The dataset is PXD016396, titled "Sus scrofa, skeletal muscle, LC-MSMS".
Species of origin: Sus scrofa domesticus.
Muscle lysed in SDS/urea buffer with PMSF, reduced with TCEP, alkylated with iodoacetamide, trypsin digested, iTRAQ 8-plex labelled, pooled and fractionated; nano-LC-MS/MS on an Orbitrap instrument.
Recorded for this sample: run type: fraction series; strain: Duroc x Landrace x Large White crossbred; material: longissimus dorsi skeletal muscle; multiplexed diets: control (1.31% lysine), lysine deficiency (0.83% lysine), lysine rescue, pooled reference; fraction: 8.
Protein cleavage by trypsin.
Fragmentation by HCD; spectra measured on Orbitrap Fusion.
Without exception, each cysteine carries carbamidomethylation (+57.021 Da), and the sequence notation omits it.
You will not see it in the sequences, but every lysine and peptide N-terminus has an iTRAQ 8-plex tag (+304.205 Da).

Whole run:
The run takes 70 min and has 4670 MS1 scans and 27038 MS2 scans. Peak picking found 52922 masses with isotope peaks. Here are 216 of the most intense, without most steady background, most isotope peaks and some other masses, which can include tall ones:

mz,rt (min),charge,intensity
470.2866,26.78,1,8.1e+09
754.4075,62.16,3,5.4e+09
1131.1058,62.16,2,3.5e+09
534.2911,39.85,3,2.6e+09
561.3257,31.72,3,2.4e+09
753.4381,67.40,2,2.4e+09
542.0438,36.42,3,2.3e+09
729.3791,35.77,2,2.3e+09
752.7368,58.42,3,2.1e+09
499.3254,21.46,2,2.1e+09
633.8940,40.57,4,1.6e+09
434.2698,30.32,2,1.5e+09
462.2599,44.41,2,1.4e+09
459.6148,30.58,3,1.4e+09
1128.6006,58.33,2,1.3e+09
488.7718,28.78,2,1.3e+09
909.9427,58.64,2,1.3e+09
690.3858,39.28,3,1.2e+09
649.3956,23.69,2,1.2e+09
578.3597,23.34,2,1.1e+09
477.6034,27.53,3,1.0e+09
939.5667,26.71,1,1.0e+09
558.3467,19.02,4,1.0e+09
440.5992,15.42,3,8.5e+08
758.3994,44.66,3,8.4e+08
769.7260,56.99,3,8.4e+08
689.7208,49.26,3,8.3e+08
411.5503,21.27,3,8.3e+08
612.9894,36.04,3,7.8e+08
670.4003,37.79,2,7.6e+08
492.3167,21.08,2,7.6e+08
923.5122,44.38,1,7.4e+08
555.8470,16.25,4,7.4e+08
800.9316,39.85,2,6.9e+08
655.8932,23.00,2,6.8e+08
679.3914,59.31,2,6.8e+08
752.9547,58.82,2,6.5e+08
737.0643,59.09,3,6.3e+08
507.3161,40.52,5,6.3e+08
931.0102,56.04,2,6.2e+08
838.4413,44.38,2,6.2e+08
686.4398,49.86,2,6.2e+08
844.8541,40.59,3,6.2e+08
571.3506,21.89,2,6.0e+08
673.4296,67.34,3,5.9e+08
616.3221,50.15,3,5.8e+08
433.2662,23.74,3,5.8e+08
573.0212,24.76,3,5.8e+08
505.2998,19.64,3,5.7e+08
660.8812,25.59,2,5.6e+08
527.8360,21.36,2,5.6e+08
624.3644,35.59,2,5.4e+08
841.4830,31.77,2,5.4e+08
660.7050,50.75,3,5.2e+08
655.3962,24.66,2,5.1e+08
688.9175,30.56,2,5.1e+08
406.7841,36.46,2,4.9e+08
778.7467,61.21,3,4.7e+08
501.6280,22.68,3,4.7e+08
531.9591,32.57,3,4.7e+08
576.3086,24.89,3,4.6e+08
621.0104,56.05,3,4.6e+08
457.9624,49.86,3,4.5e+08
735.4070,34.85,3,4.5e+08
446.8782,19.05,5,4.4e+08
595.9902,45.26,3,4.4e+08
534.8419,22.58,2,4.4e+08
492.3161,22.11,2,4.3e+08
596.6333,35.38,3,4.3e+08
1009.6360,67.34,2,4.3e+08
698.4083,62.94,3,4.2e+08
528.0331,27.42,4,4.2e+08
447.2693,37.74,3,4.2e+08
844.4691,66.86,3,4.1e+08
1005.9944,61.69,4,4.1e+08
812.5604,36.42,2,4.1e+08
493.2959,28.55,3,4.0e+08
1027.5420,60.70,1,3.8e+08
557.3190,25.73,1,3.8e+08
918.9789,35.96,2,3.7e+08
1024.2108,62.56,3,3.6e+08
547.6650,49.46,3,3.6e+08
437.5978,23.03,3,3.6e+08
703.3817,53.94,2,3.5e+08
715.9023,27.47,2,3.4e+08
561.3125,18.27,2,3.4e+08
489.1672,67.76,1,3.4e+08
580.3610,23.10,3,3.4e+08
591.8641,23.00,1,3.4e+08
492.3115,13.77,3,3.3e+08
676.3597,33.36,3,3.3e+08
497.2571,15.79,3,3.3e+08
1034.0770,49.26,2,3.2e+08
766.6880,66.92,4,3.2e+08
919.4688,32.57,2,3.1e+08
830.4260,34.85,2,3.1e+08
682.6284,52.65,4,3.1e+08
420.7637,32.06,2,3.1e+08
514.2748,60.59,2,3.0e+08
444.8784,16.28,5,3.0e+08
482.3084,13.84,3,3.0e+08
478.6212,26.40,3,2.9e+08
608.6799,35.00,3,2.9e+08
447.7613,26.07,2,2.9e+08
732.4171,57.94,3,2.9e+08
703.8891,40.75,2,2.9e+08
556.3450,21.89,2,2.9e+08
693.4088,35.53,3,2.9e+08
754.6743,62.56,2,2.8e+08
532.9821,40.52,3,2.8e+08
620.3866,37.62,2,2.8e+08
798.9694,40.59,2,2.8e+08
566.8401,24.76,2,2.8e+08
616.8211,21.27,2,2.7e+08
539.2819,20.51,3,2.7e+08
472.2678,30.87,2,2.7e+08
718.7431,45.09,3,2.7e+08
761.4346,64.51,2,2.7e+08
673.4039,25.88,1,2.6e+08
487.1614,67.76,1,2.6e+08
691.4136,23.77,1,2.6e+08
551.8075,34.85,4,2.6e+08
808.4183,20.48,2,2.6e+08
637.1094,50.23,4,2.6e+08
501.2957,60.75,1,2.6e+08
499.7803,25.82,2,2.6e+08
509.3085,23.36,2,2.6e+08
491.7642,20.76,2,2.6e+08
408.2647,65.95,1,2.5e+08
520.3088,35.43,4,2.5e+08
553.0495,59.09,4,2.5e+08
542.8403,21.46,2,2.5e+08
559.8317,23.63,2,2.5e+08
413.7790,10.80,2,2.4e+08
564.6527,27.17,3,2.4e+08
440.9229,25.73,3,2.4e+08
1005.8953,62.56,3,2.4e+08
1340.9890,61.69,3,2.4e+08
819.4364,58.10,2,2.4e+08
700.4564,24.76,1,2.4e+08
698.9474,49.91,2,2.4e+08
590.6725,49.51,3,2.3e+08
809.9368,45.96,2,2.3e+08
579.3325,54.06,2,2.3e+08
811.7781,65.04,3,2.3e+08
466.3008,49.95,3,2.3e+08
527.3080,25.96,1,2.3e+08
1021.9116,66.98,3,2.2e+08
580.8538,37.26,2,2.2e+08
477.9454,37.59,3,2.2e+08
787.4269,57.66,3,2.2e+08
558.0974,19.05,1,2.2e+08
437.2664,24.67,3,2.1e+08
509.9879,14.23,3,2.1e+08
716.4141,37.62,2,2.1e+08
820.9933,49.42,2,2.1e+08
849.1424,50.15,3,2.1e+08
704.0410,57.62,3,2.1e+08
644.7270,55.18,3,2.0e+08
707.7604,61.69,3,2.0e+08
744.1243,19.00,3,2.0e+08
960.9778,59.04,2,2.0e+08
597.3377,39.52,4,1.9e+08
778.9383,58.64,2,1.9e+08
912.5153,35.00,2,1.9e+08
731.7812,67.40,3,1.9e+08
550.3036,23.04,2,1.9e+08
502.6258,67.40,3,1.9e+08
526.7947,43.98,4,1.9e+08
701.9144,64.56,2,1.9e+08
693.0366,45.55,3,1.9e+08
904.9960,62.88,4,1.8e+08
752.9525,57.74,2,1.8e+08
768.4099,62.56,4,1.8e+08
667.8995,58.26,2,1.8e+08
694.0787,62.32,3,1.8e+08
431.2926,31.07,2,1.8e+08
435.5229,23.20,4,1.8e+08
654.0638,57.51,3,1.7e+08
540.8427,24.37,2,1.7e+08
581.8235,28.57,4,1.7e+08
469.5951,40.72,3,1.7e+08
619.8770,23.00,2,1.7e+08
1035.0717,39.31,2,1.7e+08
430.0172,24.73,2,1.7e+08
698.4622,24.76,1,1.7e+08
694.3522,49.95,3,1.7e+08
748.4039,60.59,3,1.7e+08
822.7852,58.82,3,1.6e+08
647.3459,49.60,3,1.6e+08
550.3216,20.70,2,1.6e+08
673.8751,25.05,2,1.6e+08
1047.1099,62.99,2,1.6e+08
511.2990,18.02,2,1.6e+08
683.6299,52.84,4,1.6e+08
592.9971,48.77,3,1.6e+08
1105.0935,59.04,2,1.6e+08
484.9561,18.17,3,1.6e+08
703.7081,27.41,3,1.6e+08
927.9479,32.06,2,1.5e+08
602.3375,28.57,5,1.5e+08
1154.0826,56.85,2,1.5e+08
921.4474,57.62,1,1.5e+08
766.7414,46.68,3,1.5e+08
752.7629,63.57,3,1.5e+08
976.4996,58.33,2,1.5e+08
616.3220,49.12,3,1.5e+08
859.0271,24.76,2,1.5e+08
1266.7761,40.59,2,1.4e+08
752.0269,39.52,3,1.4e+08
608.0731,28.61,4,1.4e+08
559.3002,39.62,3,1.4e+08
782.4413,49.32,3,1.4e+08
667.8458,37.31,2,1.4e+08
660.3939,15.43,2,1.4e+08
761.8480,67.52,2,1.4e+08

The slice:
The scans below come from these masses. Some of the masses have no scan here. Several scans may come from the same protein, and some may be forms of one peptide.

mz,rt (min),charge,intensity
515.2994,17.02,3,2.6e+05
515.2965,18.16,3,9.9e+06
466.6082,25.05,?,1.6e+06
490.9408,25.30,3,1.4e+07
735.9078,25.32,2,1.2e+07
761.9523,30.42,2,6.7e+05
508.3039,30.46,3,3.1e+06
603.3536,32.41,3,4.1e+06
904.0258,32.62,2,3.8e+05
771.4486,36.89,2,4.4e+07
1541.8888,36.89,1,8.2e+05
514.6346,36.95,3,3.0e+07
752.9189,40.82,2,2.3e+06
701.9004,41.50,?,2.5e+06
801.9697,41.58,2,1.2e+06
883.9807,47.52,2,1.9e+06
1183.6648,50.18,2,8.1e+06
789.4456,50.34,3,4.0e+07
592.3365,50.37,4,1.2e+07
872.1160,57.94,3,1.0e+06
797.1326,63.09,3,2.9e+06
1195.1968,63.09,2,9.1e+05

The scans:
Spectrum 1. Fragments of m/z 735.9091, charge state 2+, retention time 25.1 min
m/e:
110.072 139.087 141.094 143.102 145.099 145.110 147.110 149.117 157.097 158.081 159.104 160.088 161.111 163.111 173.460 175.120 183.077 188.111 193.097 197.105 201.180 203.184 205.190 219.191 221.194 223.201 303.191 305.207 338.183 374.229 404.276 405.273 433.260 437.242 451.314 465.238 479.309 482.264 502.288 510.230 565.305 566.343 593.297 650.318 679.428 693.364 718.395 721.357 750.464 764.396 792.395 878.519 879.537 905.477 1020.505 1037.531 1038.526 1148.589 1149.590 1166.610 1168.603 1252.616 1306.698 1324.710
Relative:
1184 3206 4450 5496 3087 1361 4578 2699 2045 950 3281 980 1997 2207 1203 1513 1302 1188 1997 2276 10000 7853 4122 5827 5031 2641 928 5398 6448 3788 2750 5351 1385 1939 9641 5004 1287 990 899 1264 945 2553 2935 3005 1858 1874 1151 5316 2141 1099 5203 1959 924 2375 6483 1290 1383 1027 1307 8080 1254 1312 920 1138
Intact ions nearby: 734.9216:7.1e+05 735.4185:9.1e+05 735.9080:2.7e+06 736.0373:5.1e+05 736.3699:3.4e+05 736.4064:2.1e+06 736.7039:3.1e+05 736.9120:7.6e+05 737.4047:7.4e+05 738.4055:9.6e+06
Suggested sequence: CQGAALDK
Probability correct: 99%
Peak annotations: 451.314 [y1 +K], 566.343 [y2 +D], 679.428 [y3 +L], 750.464 [y4 +A], 878.519 [y6 +GA], 465.238 [b1 +C], 593.297 [b2 +Q], 650.318 [b3 +G], 721.357 [b4 +A], 792.395 [b5 +A], 905.477 [b6 +L], 1020.505 [b7 +D], 437.242 [a1], 565.305 [a2], 693.364 [a4], 764.396 [a5]

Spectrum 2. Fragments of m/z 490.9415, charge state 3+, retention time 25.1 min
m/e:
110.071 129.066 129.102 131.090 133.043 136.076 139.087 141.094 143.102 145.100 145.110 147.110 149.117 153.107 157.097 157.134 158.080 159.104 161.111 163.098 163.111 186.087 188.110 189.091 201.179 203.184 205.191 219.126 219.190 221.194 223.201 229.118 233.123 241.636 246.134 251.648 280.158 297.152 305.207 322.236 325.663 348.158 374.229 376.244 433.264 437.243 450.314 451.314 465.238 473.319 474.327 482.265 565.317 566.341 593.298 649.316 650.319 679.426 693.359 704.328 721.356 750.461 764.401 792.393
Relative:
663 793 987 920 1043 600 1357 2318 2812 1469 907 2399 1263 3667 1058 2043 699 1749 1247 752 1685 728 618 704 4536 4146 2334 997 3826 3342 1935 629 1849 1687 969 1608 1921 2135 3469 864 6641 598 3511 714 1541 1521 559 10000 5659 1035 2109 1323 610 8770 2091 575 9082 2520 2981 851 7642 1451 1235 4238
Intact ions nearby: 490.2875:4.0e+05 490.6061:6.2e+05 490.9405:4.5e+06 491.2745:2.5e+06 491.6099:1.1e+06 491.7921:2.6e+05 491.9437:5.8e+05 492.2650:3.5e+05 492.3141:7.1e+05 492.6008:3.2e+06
Same neutral mass as scan 1, in a different charge state and at about the same time. Recurring here: scan 1's b2, b3, b4, b5, y1, y2, y3 and y4.
Suggested sequence: CQGAALDK
Probability correct: 99%
Peak annotations: 451.314 [y1 +K], 566.341 [y2 +D], 679.426 [y3 +L], 750.461 [y4 +A], 465.238 [b1 +C], 593.298 [b2 +Q], 650.319 [b3 +G], 721.356 [b4 +A], 792.393 [b5 +A], 704.328 [b4-NH3], 437.243 [a1], 693.359 [a4], 764.401 [a5], 133.043 [imm. C(cam)]

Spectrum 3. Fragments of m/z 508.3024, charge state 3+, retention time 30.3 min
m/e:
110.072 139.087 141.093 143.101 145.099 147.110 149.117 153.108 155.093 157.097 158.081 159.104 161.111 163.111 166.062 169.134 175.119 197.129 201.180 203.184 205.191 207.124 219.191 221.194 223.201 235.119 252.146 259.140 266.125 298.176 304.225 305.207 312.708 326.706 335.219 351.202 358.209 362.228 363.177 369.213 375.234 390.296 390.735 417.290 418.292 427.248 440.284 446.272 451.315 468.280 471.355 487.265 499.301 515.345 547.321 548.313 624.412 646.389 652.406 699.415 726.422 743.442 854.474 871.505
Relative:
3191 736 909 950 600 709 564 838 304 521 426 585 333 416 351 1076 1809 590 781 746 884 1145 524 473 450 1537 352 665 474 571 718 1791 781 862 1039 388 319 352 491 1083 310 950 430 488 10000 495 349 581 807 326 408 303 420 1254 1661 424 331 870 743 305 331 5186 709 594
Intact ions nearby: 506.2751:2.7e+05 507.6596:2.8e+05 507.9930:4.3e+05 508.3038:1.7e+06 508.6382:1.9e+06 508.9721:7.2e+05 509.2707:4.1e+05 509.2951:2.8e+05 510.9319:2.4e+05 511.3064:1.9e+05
Suggested sequence: LPHQPVTAVTR
Probability correct: 99%
Peak annotations: 175.119 [y1 +R], 375.234 [y3 +VT], 446.272 [y4 +A], 547.321 [y5 +T], 646.389 [y6 +V], 743.442 [y7 +P], 871.505 [y8 +Q], 418.292 [b1 +L], 515.345 [b2 +P], 652.406 [b3 +H], 326.706 [b3(2+)], 390.735 [b4(2+) +Q], 259.140 [y2-NH3], 358.209 [y3-NH3], 726.422 [y7-NH3], 854.474 [y8-NH3], 427.248 [y8-H2O(2+)], 390.296 [a1], 624.412 [a3], 169.134 [PV-CO internal], 197.129 [PV internal], 207.124 [PH-CO internal], 235.119 [PH internal], 266.125 [HQ internal], 298.176 [PVT internal], 363.177 [PHQ internal], 369.213 [PVTA internal], 468.280 [PVTAV internal], 110.072 [imm. H]

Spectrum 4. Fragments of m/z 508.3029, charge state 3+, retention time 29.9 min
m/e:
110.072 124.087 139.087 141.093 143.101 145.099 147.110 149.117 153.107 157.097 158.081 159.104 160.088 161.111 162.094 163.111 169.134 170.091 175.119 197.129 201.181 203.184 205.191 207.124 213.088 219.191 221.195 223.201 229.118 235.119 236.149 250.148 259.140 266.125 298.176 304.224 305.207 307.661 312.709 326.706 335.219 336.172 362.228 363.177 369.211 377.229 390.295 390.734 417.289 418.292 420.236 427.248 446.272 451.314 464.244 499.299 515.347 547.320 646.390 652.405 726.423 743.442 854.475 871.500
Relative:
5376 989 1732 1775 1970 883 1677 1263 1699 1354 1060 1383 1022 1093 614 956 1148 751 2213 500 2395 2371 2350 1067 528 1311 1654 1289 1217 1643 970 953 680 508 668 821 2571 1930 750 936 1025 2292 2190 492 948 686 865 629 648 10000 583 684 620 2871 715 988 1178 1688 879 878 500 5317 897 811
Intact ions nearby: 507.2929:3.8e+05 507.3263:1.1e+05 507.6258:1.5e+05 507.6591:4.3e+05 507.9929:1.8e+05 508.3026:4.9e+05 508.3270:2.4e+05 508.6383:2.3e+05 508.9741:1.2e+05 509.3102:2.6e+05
The same precursor as scan 3 and at about the same time. Shared peaks include scan 3's b3(2+), b4(2+), y1, y4, y5, y6, y7 and y8.
Suggested sequence: LPHQPVTAVTR
Probability correct: 99%
Peak annotations: 175.119 [y1 +R], 446.272 [y4 +AVT], 547.320 [y5 +T], 646.390 [y6 +V], 743.442 [y7 +P], 871.500 [y8 +Q], 369.211 [y10(3+) +PH], 418.292 [b1 +L], 515.347 [b2 +P], 652.405 [b3 +H], 326.706 [b3(2+)], 390.734 [b4(2+) +Q], 259.140 [y2-NH3], 726.423 [y7-NH3], 854.475 [y8-NH3], 427.248 [y8-H2O(2+)], 390.295 [a1], 298.176 [PVT internal], 363.177 [PHQ internal], 110.072 [imm. H]

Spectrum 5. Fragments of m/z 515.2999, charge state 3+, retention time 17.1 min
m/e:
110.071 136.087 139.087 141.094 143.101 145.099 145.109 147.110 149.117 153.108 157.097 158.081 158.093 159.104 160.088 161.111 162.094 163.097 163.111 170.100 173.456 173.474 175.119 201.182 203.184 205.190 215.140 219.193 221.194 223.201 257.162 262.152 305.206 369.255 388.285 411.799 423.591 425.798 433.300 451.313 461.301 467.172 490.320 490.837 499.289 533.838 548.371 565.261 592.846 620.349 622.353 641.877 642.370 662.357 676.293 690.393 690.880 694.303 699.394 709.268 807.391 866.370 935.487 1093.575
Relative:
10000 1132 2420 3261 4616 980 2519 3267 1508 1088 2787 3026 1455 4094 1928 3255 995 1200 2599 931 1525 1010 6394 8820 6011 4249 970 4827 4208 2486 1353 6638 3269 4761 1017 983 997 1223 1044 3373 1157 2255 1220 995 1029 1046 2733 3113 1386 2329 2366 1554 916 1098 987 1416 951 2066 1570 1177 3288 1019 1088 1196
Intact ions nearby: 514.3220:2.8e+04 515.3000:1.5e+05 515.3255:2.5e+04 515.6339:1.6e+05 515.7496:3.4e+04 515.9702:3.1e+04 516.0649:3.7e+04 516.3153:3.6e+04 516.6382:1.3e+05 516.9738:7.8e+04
Suggested sequence: KLESSESR
Probability correct: 98%
Peak annotations: 175.119 [y1 +R], 262.152 [y2 +S], 565.261 [y5 +SSE], 694.303 [y6 +E], 807.391 [y7 +L], 369.255 [b1(2+) +K], 425.798 [b2(2+) +L], 490.320 [b3(2+) +E], 533.838 [b4(2+) +S], 641.877 [b6(2+) +SE], 158.093 [y1-NH3], 676.293 [y6-H2O]

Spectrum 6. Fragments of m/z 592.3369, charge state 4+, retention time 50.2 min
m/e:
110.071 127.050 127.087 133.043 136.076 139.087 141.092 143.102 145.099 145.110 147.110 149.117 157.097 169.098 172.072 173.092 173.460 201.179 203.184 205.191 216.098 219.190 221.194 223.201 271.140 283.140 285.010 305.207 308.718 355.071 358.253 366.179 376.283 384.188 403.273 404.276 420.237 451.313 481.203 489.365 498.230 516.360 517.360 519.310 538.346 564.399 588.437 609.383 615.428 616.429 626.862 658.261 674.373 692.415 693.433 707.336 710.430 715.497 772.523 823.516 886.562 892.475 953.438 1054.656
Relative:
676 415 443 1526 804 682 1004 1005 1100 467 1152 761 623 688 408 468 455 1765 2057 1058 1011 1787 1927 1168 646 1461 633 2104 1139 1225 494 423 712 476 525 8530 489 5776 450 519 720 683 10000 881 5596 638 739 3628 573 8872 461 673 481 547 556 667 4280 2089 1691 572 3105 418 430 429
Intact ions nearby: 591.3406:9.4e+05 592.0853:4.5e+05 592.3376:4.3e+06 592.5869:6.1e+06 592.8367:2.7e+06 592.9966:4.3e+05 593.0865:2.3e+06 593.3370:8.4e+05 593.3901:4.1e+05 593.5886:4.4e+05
Suggested sequence: VIVVGNPANTNCLTASK
Probability correct: 99%
Peak annotations: 451.313 [y1 +K], 538.346 [y2 +S], 609.383 [y3 +A], 710.430 [y4 +T], 823.516 [y5 +L], 404.276 [b1 +V], 517.360 [b2 +I], 616.429 [b3 +V], 715.497 [b4 +V], 772.523 [b5 +G], 886.562 [b6 +N], 1054.656 [b8 +PA], 692.415 [y4-H2O], 376.283 [a1], 489.365 [a2], 588.437 [a3], 157.097 [VG internal], 169.098 [PA internal], 172.072 [GN internal], 173.092 [TA internal], 216.098 [NT internal], 271.140 [VGN internal], 283.140 [NPA internal], 384.188 [PANT internal], 498.230 [PANTN internal], 658.261 [PANTNC internal], 133.043 [imm. C(cam)]

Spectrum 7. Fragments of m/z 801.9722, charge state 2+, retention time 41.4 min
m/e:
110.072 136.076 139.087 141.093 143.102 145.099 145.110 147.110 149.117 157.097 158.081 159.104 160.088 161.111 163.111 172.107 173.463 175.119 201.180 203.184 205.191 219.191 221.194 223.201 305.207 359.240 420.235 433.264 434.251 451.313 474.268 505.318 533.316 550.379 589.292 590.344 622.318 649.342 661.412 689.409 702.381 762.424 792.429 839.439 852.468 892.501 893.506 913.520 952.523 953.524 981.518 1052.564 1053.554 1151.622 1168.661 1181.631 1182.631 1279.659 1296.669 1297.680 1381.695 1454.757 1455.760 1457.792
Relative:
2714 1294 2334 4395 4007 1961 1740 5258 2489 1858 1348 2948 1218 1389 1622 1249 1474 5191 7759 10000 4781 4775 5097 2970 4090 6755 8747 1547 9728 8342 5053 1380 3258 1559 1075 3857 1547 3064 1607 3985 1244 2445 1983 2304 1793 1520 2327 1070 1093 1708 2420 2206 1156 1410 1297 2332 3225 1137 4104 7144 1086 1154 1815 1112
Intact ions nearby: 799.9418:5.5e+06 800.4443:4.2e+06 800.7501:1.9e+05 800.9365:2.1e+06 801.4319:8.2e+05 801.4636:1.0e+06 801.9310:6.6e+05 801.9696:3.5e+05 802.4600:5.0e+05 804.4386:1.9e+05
Suggested sequence: EVGVYEAVK as its M+1 isotope
Probability correct: 99%
Peak annotations: 451.313 [y1 +K], 550.379 [y2 +V], 913.520 [y5 +YEA], 1168.661 [y8 +VGV], 434.251 [b1 +E], 533.316 [b2 +V], 590.344 [b3 +G], 689.409 [b4 +V], 852.468 [b5 +Y], 981.518 [b6 +E], 1052.564 [b7 +A], 1151.622 [b8 +V], 505.318 [a2], 661.412 [a4], 136.076 [imm. Y], 305.207 [intact tag]

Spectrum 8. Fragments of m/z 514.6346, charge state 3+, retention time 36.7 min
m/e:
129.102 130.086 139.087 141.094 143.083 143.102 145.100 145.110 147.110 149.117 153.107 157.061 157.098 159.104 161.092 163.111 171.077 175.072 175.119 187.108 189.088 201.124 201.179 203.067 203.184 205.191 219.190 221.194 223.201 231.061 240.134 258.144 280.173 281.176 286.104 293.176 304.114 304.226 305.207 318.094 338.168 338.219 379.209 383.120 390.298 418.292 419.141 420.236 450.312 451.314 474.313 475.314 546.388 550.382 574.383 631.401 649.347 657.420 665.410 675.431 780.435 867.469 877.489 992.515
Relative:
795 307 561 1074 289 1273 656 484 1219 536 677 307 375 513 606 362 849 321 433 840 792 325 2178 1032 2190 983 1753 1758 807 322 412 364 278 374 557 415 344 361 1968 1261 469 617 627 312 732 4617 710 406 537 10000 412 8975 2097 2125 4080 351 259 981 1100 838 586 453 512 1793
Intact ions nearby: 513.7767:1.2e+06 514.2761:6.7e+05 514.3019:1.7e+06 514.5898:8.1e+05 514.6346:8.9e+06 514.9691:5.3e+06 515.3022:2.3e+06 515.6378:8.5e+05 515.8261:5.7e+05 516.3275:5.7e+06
Suggested sequence: LGVTSDDVK
Probability correct: 99%
Peak annotations: 451.314 [y1 +K], 550.382 [y2 +V], 665.410 [y3 +D], 780.435 [y4 +D], 867.469 [y5 +S], 418.292 [b1 +L], 475.314 [b2 +G], 574.383 [b3 +V], 675.431 [b4 +T], 877.489 [b6 +SD], 992.515 [b7 +D], 657.420 [b4-H2O], 390.298 [a1], 546.388 [a3], 129.102 [GV-CO internal], 157.098 [GV internal], 161.092 [TS-CO internal], 171.077 [TS-H2O internal], 175.072 [SD-CO internal], 189.088 [TS internal], 201.124 [VT internal], 203.067 [SD internal], 231.061 [DD internal], 240.134 [GVT-H2O internal], 258.144 [GVT internal], 304.114 [TSD internal], 318.094 [SDD internal], 419.141 [TSDD internal]

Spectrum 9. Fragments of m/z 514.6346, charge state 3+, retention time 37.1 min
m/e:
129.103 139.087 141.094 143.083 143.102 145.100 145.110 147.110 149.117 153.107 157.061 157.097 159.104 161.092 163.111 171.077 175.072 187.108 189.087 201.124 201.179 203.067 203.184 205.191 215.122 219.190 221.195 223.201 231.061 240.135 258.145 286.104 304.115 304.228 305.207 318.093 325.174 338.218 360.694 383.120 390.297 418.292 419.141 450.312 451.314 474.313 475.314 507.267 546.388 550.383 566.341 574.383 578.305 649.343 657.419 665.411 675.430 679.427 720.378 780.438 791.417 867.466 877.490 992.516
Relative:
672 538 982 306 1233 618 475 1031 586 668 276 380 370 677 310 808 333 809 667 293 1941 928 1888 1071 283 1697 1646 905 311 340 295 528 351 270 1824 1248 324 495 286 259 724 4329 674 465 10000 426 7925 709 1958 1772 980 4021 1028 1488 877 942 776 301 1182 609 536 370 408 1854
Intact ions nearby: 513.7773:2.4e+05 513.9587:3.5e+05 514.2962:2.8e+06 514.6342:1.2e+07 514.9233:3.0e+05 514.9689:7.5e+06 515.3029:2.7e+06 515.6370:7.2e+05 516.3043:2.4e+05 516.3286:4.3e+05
The same precursor as scan 8 and at about the same time. Recurring here: that scan's b4, b6, b7, y1, y2, y3, y4 and y5.
Suggested sequence: LGVTSDDVK
Probability correct: 99%
Peak annotations: 451.314 [y1 +K], 550.383 [y2 +V], 665.411 [y3 +D], 780.438 [y4 +D], 867.466 [y5 +S], 418.292 [b1 +L], 475.314 [b2 +G], 574.383 [b3 +V], 675.430 [b4 +T], 877.490 [b6 +SD], 992.516 [b7 +D], 657.419 [b4-H2O], 390.297 [a1], 546.388 [a3], 129.103 [GV-CO internal], 157.097 [GV internal], 161.092 [TS-CO internal], 171.077 [TS-H2O internal], 175.072 [SD-CO internal], 189.087 [TS internal], 201.124 [VT internal], 203.067 [SD internal], 231.061 [DD internal], 240.135 [GVT-H2O internal], 258.145 [GVT internal], 286.104 [TSD-H2O internal], 304.115 [TSD internal], 318.093 [SDD internal], 419.141 [TSDD internal]

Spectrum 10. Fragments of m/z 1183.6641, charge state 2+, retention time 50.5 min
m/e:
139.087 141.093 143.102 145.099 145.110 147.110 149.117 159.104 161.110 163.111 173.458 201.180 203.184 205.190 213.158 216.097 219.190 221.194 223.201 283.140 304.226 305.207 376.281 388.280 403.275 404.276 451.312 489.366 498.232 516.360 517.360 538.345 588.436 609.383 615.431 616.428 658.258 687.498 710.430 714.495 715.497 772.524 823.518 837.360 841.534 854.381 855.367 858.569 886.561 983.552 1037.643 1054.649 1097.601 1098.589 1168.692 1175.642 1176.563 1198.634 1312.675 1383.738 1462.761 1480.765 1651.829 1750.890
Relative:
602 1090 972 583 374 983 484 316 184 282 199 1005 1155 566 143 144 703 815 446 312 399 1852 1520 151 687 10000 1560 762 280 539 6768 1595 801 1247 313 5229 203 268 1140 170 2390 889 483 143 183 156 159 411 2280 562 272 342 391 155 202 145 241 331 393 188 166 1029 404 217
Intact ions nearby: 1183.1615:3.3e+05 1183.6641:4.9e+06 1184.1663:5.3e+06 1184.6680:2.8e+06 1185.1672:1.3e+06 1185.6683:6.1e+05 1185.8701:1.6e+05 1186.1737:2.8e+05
Same neutral mass as scan 6, at another charge and at about the same time. The peaks in common include that scan's b5, b6, b8, y1, y2, y3, y4 and y5.
Suggested sequence: VIVVGNPANTNCLTASK
Probability correct: 99%
Peak annotations: 451.312 [y1 +K], 538.345 [y2 +S], 609.383 [y3 +A], 710.430 [y4 +T], 823.518 [y5 +L], 983.552 [y6 +C], 1097.601 [y7 +N], 1198.634 [y8 +T], 1312.675 [y9 +N], 1480.765 [y11 +PA], 1651.829 [y13 +GN], 1750.890 [y14 +V], 404.276 [b1 +V], 517.360 [b2 +I], 616.428 [b3 +V], 715.497 [b4 +V], 772.524 [b5 +G], 886.561 [b6 +N], 1054.649 [b8 +PA], 1168.692 [b9 +N], 1462.761 [y11-H2O], 376.281 [a1], 489.366 [a2], 588.436 [a3], 687.498 [a4], 858.569 [a6], 213.158 [IV internal], 216.097 [NT internal], 283.140 [NPA internal], 658.258 [PANTNC internal]

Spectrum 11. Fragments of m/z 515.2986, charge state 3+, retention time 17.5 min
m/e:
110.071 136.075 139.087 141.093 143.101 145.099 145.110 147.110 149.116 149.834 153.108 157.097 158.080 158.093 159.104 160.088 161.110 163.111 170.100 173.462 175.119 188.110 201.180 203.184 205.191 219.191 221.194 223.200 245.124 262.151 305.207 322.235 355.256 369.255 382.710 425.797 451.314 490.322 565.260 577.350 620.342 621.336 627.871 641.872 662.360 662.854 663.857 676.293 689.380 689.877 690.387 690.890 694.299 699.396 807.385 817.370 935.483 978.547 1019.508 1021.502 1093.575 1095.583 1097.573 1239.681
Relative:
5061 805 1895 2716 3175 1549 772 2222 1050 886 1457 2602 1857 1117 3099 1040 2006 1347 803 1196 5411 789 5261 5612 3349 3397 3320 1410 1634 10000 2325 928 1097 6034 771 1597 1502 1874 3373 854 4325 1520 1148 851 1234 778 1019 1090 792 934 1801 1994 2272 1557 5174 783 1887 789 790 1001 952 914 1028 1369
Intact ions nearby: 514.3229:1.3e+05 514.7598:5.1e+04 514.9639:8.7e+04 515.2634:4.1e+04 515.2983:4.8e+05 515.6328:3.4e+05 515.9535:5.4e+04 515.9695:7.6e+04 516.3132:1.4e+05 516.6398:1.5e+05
Same precursor as scan 5 and at about the same time. Recurring here: scan 5's b2(2+), b3(2+), b6(2+), y1, y2, y5, y6 and y7.
Suggested sequence: KLESSESR
Probability correct: 99%
Peak annotations: 175.119 [y1 +R], 262.151 [y2 +S], 565.260 [y5 +SSE], 694.299 [y6 +E], 807.385 [y7 +L], 369.255 [b1(2+) +K], 425.797 [b2(2+) +L], 490.322 [b3(2+) +E], 577.350 [b5(2+) +SS], 641.872 [b6(2+) +E], 158.093 [y1-NH3], 245.124 [y2-NH3], 676.293 [y6-H2O]

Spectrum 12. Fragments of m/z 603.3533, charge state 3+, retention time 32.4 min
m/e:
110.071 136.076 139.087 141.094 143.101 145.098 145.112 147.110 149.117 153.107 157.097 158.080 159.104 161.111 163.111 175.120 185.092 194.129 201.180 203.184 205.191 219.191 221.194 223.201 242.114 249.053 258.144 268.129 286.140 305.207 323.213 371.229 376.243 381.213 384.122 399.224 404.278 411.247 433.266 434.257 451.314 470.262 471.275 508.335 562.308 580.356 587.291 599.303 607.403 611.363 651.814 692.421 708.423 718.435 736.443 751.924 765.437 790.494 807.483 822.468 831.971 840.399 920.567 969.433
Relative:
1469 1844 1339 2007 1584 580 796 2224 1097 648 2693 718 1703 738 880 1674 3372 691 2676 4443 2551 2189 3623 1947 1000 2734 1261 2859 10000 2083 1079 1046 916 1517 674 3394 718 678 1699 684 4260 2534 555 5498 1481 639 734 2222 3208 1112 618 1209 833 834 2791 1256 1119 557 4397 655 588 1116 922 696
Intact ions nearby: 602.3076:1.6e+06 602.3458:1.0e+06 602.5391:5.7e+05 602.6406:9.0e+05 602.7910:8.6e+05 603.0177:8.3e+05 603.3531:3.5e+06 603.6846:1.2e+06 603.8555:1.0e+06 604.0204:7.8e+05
Suggested sequence: AQEIDRPLEK as its M+1 isotope
Probability correct: 45%
Close rivals: something unlisted (prob. 55%)
Peak annotations: 451.314 [y1 +K], 580.356 [y2 +E], 790.494 [y4 +PL], 376.243 [b1 +A]

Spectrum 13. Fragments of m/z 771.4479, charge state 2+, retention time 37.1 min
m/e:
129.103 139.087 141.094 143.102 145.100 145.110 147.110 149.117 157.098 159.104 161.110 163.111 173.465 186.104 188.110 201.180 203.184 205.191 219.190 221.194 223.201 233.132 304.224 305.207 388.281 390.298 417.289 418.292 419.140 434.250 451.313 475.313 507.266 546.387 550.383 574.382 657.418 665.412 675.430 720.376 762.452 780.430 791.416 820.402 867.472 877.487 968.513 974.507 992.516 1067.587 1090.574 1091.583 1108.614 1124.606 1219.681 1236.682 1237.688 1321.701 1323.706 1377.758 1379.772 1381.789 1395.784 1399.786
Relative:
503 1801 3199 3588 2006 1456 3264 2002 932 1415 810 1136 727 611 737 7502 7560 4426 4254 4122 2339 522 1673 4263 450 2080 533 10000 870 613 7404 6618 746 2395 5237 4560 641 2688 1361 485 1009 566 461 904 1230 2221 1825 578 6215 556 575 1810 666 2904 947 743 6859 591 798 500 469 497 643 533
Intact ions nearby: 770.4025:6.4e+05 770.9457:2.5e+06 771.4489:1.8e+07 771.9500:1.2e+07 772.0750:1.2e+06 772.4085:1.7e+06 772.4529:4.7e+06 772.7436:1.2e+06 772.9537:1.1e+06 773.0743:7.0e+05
The same neutral mass as scan 8, at another charge and at about the same time. Shared peaks include that scan's b4, b6, b7, y1, y2, y3, y4 and y5.
Suggested sequence: LGVTSDDVK
Probability correct: 99%
Peak annotations: 451.313 [y1 +K], 550.383 [y2 +V], 665.412 [y3 +D], 780.430 [y4 +D], 867.472 [y5 +S], 968.513 [y6 +T], 1067.587 [y7 +V], 1124.606 [y8 +G], 418.292 [b1 +L], 475.313 [b2 +G], 574.382 [b3 +V], 675.430 [b4 +T], 762.452 [b5 +S], 877.487 [b6 +D], 992.516 [b7 +D], 1091.583 [b8 +V], 657.418 [b4-H2O], 974.507 [b7-H2O], 390.298 [a1], 546.387 [a3], 129.103 [GV-CO internal], 157.098 [GV internal], 419.140 [TSDD internal]

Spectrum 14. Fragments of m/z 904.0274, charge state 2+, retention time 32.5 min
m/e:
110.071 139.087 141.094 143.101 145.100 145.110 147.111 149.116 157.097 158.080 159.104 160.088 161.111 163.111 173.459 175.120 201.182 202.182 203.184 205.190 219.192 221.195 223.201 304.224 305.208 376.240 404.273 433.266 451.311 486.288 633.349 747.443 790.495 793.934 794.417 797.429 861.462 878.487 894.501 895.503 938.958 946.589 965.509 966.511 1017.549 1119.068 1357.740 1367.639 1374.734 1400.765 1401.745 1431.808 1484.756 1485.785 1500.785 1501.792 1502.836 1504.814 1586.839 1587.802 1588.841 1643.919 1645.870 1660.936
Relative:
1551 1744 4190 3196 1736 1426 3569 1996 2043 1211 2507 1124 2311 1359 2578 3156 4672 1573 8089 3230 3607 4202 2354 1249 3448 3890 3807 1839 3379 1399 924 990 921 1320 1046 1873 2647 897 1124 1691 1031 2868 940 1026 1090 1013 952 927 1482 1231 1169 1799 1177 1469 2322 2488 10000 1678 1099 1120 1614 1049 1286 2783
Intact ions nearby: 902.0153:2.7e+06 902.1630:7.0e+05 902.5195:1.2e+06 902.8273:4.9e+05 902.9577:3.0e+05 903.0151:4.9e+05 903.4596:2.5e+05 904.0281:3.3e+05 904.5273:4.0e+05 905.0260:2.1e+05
Suggested sequence: AQEIDRPLEK
Probability correct: 60%
Close rivals: something unlisted (prob. 40%)
Peak annotations: 451.311 [y1 +K], 790.495 [y4 +PLE], 946.589 [y5 +R], 1431.808 [y9], 633.349 [b3 +AQE], 861.462 [b5 +ID], 1017.549 [b6 +R], 486.288 [b2-H2O], 895.503 [p-NH3(2+)]

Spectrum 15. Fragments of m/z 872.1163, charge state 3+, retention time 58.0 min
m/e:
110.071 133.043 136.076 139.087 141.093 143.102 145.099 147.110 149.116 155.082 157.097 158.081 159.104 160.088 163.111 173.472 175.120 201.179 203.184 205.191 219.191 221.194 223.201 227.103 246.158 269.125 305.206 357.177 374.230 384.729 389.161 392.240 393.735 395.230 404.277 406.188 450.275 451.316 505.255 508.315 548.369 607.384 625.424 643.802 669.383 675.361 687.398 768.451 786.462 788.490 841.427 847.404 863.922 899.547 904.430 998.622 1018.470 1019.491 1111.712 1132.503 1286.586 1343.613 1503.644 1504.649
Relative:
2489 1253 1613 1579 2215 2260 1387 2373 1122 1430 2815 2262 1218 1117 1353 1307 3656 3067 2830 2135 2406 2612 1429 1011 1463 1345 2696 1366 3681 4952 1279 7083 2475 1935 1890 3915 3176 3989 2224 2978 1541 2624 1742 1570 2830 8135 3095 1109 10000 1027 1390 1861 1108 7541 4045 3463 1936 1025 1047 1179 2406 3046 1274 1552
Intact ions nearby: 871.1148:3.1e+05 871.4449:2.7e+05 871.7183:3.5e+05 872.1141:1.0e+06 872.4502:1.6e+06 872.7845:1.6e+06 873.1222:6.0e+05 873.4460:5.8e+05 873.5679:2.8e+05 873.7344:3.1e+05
Suggested sequence: SPPTVLVICGPGNNGGDGLVCAR
Probability correct: 99%
Peak annotations: 175.120 [y1 +R], 246.158 [y2 +A], 406.188 [y3 +C], 505.255 [y4 +V], 675.361 [y6 +GL], 847.404 [y8 +GD], 904.430 [y9 +G], 1018.470 [y10 +N], 1132.503 [y11 +N], 1286.586 [y13 +PG], 643.802 [y13(2+)], 1343.613 [y14 +G], 1503.644 [y15 +C], 392.240 [b1 +S], 687.398 [b4 +PPT], 786.462 [b5 +V], 899.547 [b6 +L], 998.622 [b7 +V], 1111.712 [b8 +I], 389.161 [y3-NH3], 669.383 [b4-H2O], 768.451 [b5-H2O], 155.082 [GP internal], 269.125 [PGN internal], 395.230 [PPTV internal], 508.315 [PPTVL internal], 607.384 [PPTVLV internal], 133.043 [imm. C(cam)], 1504.649 [y15 iso1]

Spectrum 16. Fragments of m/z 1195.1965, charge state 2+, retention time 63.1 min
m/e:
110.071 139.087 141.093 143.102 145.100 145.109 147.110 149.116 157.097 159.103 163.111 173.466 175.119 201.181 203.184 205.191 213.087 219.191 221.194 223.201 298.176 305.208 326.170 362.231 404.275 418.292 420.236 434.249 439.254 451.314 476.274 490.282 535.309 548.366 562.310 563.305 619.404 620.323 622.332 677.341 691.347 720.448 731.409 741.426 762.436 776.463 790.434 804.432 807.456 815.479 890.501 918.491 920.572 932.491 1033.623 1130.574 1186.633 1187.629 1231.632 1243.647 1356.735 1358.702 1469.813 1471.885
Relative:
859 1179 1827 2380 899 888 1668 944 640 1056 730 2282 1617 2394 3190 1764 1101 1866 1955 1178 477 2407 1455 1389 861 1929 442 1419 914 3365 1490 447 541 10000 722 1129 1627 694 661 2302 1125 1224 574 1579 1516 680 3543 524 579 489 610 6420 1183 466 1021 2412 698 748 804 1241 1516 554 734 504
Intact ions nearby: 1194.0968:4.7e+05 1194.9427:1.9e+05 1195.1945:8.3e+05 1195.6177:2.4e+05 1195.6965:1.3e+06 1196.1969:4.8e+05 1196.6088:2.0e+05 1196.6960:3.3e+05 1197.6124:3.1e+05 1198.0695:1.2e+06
Suggested sequence: GNSGGIQPDLLISLTAPK
Probability correct: 99%
Peak annotations: 451.314 [y1 +K], 548.366 [y2 +P], 619.404 [y3 +A], 720.448 [y4 +T], 920.572 [y6 +SL], 1471.885 [y11], 362.231 [b1 +G], 476.274 [b2 +N], 563.305 [b3 +S], 620.323 [b4 +G], 677.341 [b5 +G], 790.434 [b6 +I], 918.491 [b7 +Q], 1130.574 [b9 +PD], 1243.647 [b10 +L], 1356.735 [b11 +L], 1469.813 [b12 +I], 535.309 [a3], 762.436 [a6], 213.087 [PD internal], 326.170 [PDL internal], 439.254 [PDLL internal], 305.208 [intact tag]

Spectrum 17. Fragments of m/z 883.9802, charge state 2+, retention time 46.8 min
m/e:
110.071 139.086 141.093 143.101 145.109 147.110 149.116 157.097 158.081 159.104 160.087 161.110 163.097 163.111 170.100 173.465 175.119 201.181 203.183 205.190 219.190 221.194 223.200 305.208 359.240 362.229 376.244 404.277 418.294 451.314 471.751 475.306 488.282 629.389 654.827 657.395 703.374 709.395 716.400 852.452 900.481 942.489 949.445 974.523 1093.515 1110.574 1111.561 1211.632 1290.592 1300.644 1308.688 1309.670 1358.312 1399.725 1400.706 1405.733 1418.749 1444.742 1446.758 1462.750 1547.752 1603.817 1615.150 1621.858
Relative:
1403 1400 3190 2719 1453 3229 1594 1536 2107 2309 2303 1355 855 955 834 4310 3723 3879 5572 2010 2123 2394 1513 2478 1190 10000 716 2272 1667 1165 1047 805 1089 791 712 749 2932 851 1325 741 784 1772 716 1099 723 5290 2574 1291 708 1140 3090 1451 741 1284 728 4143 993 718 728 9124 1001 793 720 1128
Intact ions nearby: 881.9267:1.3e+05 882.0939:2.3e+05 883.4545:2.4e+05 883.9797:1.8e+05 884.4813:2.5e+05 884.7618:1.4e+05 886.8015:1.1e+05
Suggested sequence: GPPTPAPEVEELAR
Probability correct: 99%
Peak annotations: 175.119 [y1 +R], 359.240 [y3 +LA], 488.282 [y4 +E], 716.400 [y6 +VE], 942.489 [y8 +PE], 471.751 [y8(2+)], 1110.574 [y10 +PA], 1211.632 [y11 +T], 1308.688 [y12 +P], 1405.733 [y13 +P], 703.374 [y13(2+)], 362.229 [b1 +G], 657.395 [b4 +PPT], 629.389 [a4]

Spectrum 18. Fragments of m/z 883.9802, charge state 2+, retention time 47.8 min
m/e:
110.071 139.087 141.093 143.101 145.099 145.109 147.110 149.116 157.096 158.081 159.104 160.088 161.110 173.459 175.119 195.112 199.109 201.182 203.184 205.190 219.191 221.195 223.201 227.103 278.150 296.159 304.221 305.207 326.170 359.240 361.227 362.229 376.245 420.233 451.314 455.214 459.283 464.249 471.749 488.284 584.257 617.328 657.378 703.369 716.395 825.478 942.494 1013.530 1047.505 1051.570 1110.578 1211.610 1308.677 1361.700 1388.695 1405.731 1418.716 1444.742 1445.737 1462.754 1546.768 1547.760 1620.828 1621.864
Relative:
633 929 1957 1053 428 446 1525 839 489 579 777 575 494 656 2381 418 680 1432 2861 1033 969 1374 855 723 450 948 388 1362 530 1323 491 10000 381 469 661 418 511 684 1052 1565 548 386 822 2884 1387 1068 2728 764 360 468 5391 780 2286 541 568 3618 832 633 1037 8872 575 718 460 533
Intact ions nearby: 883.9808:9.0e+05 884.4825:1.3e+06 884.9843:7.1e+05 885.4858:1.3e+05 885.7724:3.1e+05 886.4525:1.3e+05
Same precursor as scan 17. Recurring here: scan 17's y6, y8, y8(2+), y10, y11, y12, y13 and y13(2+).
Suggested sequence: GPPTPAPEVEELAR
Probability correct: 99%
Peak annotations: 175.119 [y1 +R], 359.240 [y3 +LA], 488.284 [y4 +E], 617.328 [y5 +E], 716.395 [y6 +V], 942.494 [y8 +PE], 471.749 [y8(2+)], 1013.530 [y9 +A], 1110.578 [y10 +P], 1211.610 [y11 +T], 1308.677 [y12 +P], 1405.731 [y13 +P], 703.369 [y13(2+)], 362.229 [b1 +G], 459.283 [b2 +P], 657.378 [b4 +PT], 825.478 [b6 +PA], 1051.570 [b8 +PE], 1388.695 [y13-NH3], 195.112 [PP internal], 199.109 [PT internal], 227.103 [PE internal], 278.150 [PPT-H2O internal], 296.159 [PPT internal], 326.170 [PEV internal], 455.214 [PEVE internal], 464.249 [PPTPA internal], 584.257 [PEVEE internal]

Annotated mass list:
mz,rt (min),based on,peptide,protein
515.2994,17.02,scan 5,KLESSESR,LMNA
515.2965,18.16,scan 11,KLESSESR,LMNA
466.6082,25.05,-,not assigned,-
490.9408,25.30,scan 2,CQGAALDK,MDH1
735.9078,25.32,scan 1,CQGAALDK,MDH1
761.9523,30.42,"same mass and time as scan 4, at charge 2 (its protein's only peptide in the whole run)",LPHQPVTAVTR,SMTNL2 (rests on one peptide)
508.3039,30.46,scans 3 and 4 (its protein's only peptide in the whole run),LPHQPVTAVTR,SMTNL2 (rests on one peptide)
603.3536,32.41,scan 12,AQEIDRPLEK as its M+1 isotope (only a guess),"NES, if the peptide is right"
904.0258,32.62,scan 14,AQEIDRPLEK (uncertain),"NES, if the peptide is right"
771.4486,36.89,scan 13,LGVTSDDVK,MDH1
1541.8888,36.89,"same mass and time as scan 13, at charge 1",LGVTSDDVK,MDH1
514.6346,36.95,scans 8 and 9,LGVTSDDVK,MDH1
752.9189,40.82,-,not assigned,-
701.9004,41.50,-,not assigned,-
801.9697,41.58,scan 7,EVGVYEAVK as its M+1 isotope,MDH1
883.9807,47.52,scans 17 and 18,GPPTPAPEVEELAR,NES
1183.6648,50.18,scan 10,VIVVGNPANTNCLTASK,MDH1
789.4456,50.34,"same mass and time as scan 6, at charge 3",VIVVGNPANTNCLTASK,MDH1
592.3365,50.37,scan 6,VIVVGNPANTNCLTASK,MDH1
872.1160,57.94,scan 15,SPPTVLVICGPGNNGGDGLVCAR,NAXE
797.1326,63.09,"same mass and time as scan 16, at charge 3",GNSGGIQPDLLISLTAPK,NAXE
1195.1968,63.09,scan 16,GNSGGIQPDLLISLTAPK,NAXE

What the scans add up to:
- Scans 1, 2, 6, 7, 8, 9, 10 and 13: 4 peptides of Malate dehydrogenase, cytoplasmic (MDH1, P11708). These scans cover residues 111-118, 126-142, 171-179 and 206-214 of its 334 residues.
- Scans 15 and 16: 2 peptides of NAD(P)H-hydrate epimerase (NAXE, Q0PIT9). These scans cover residues 107-129 and 228-245 of its 288 residues.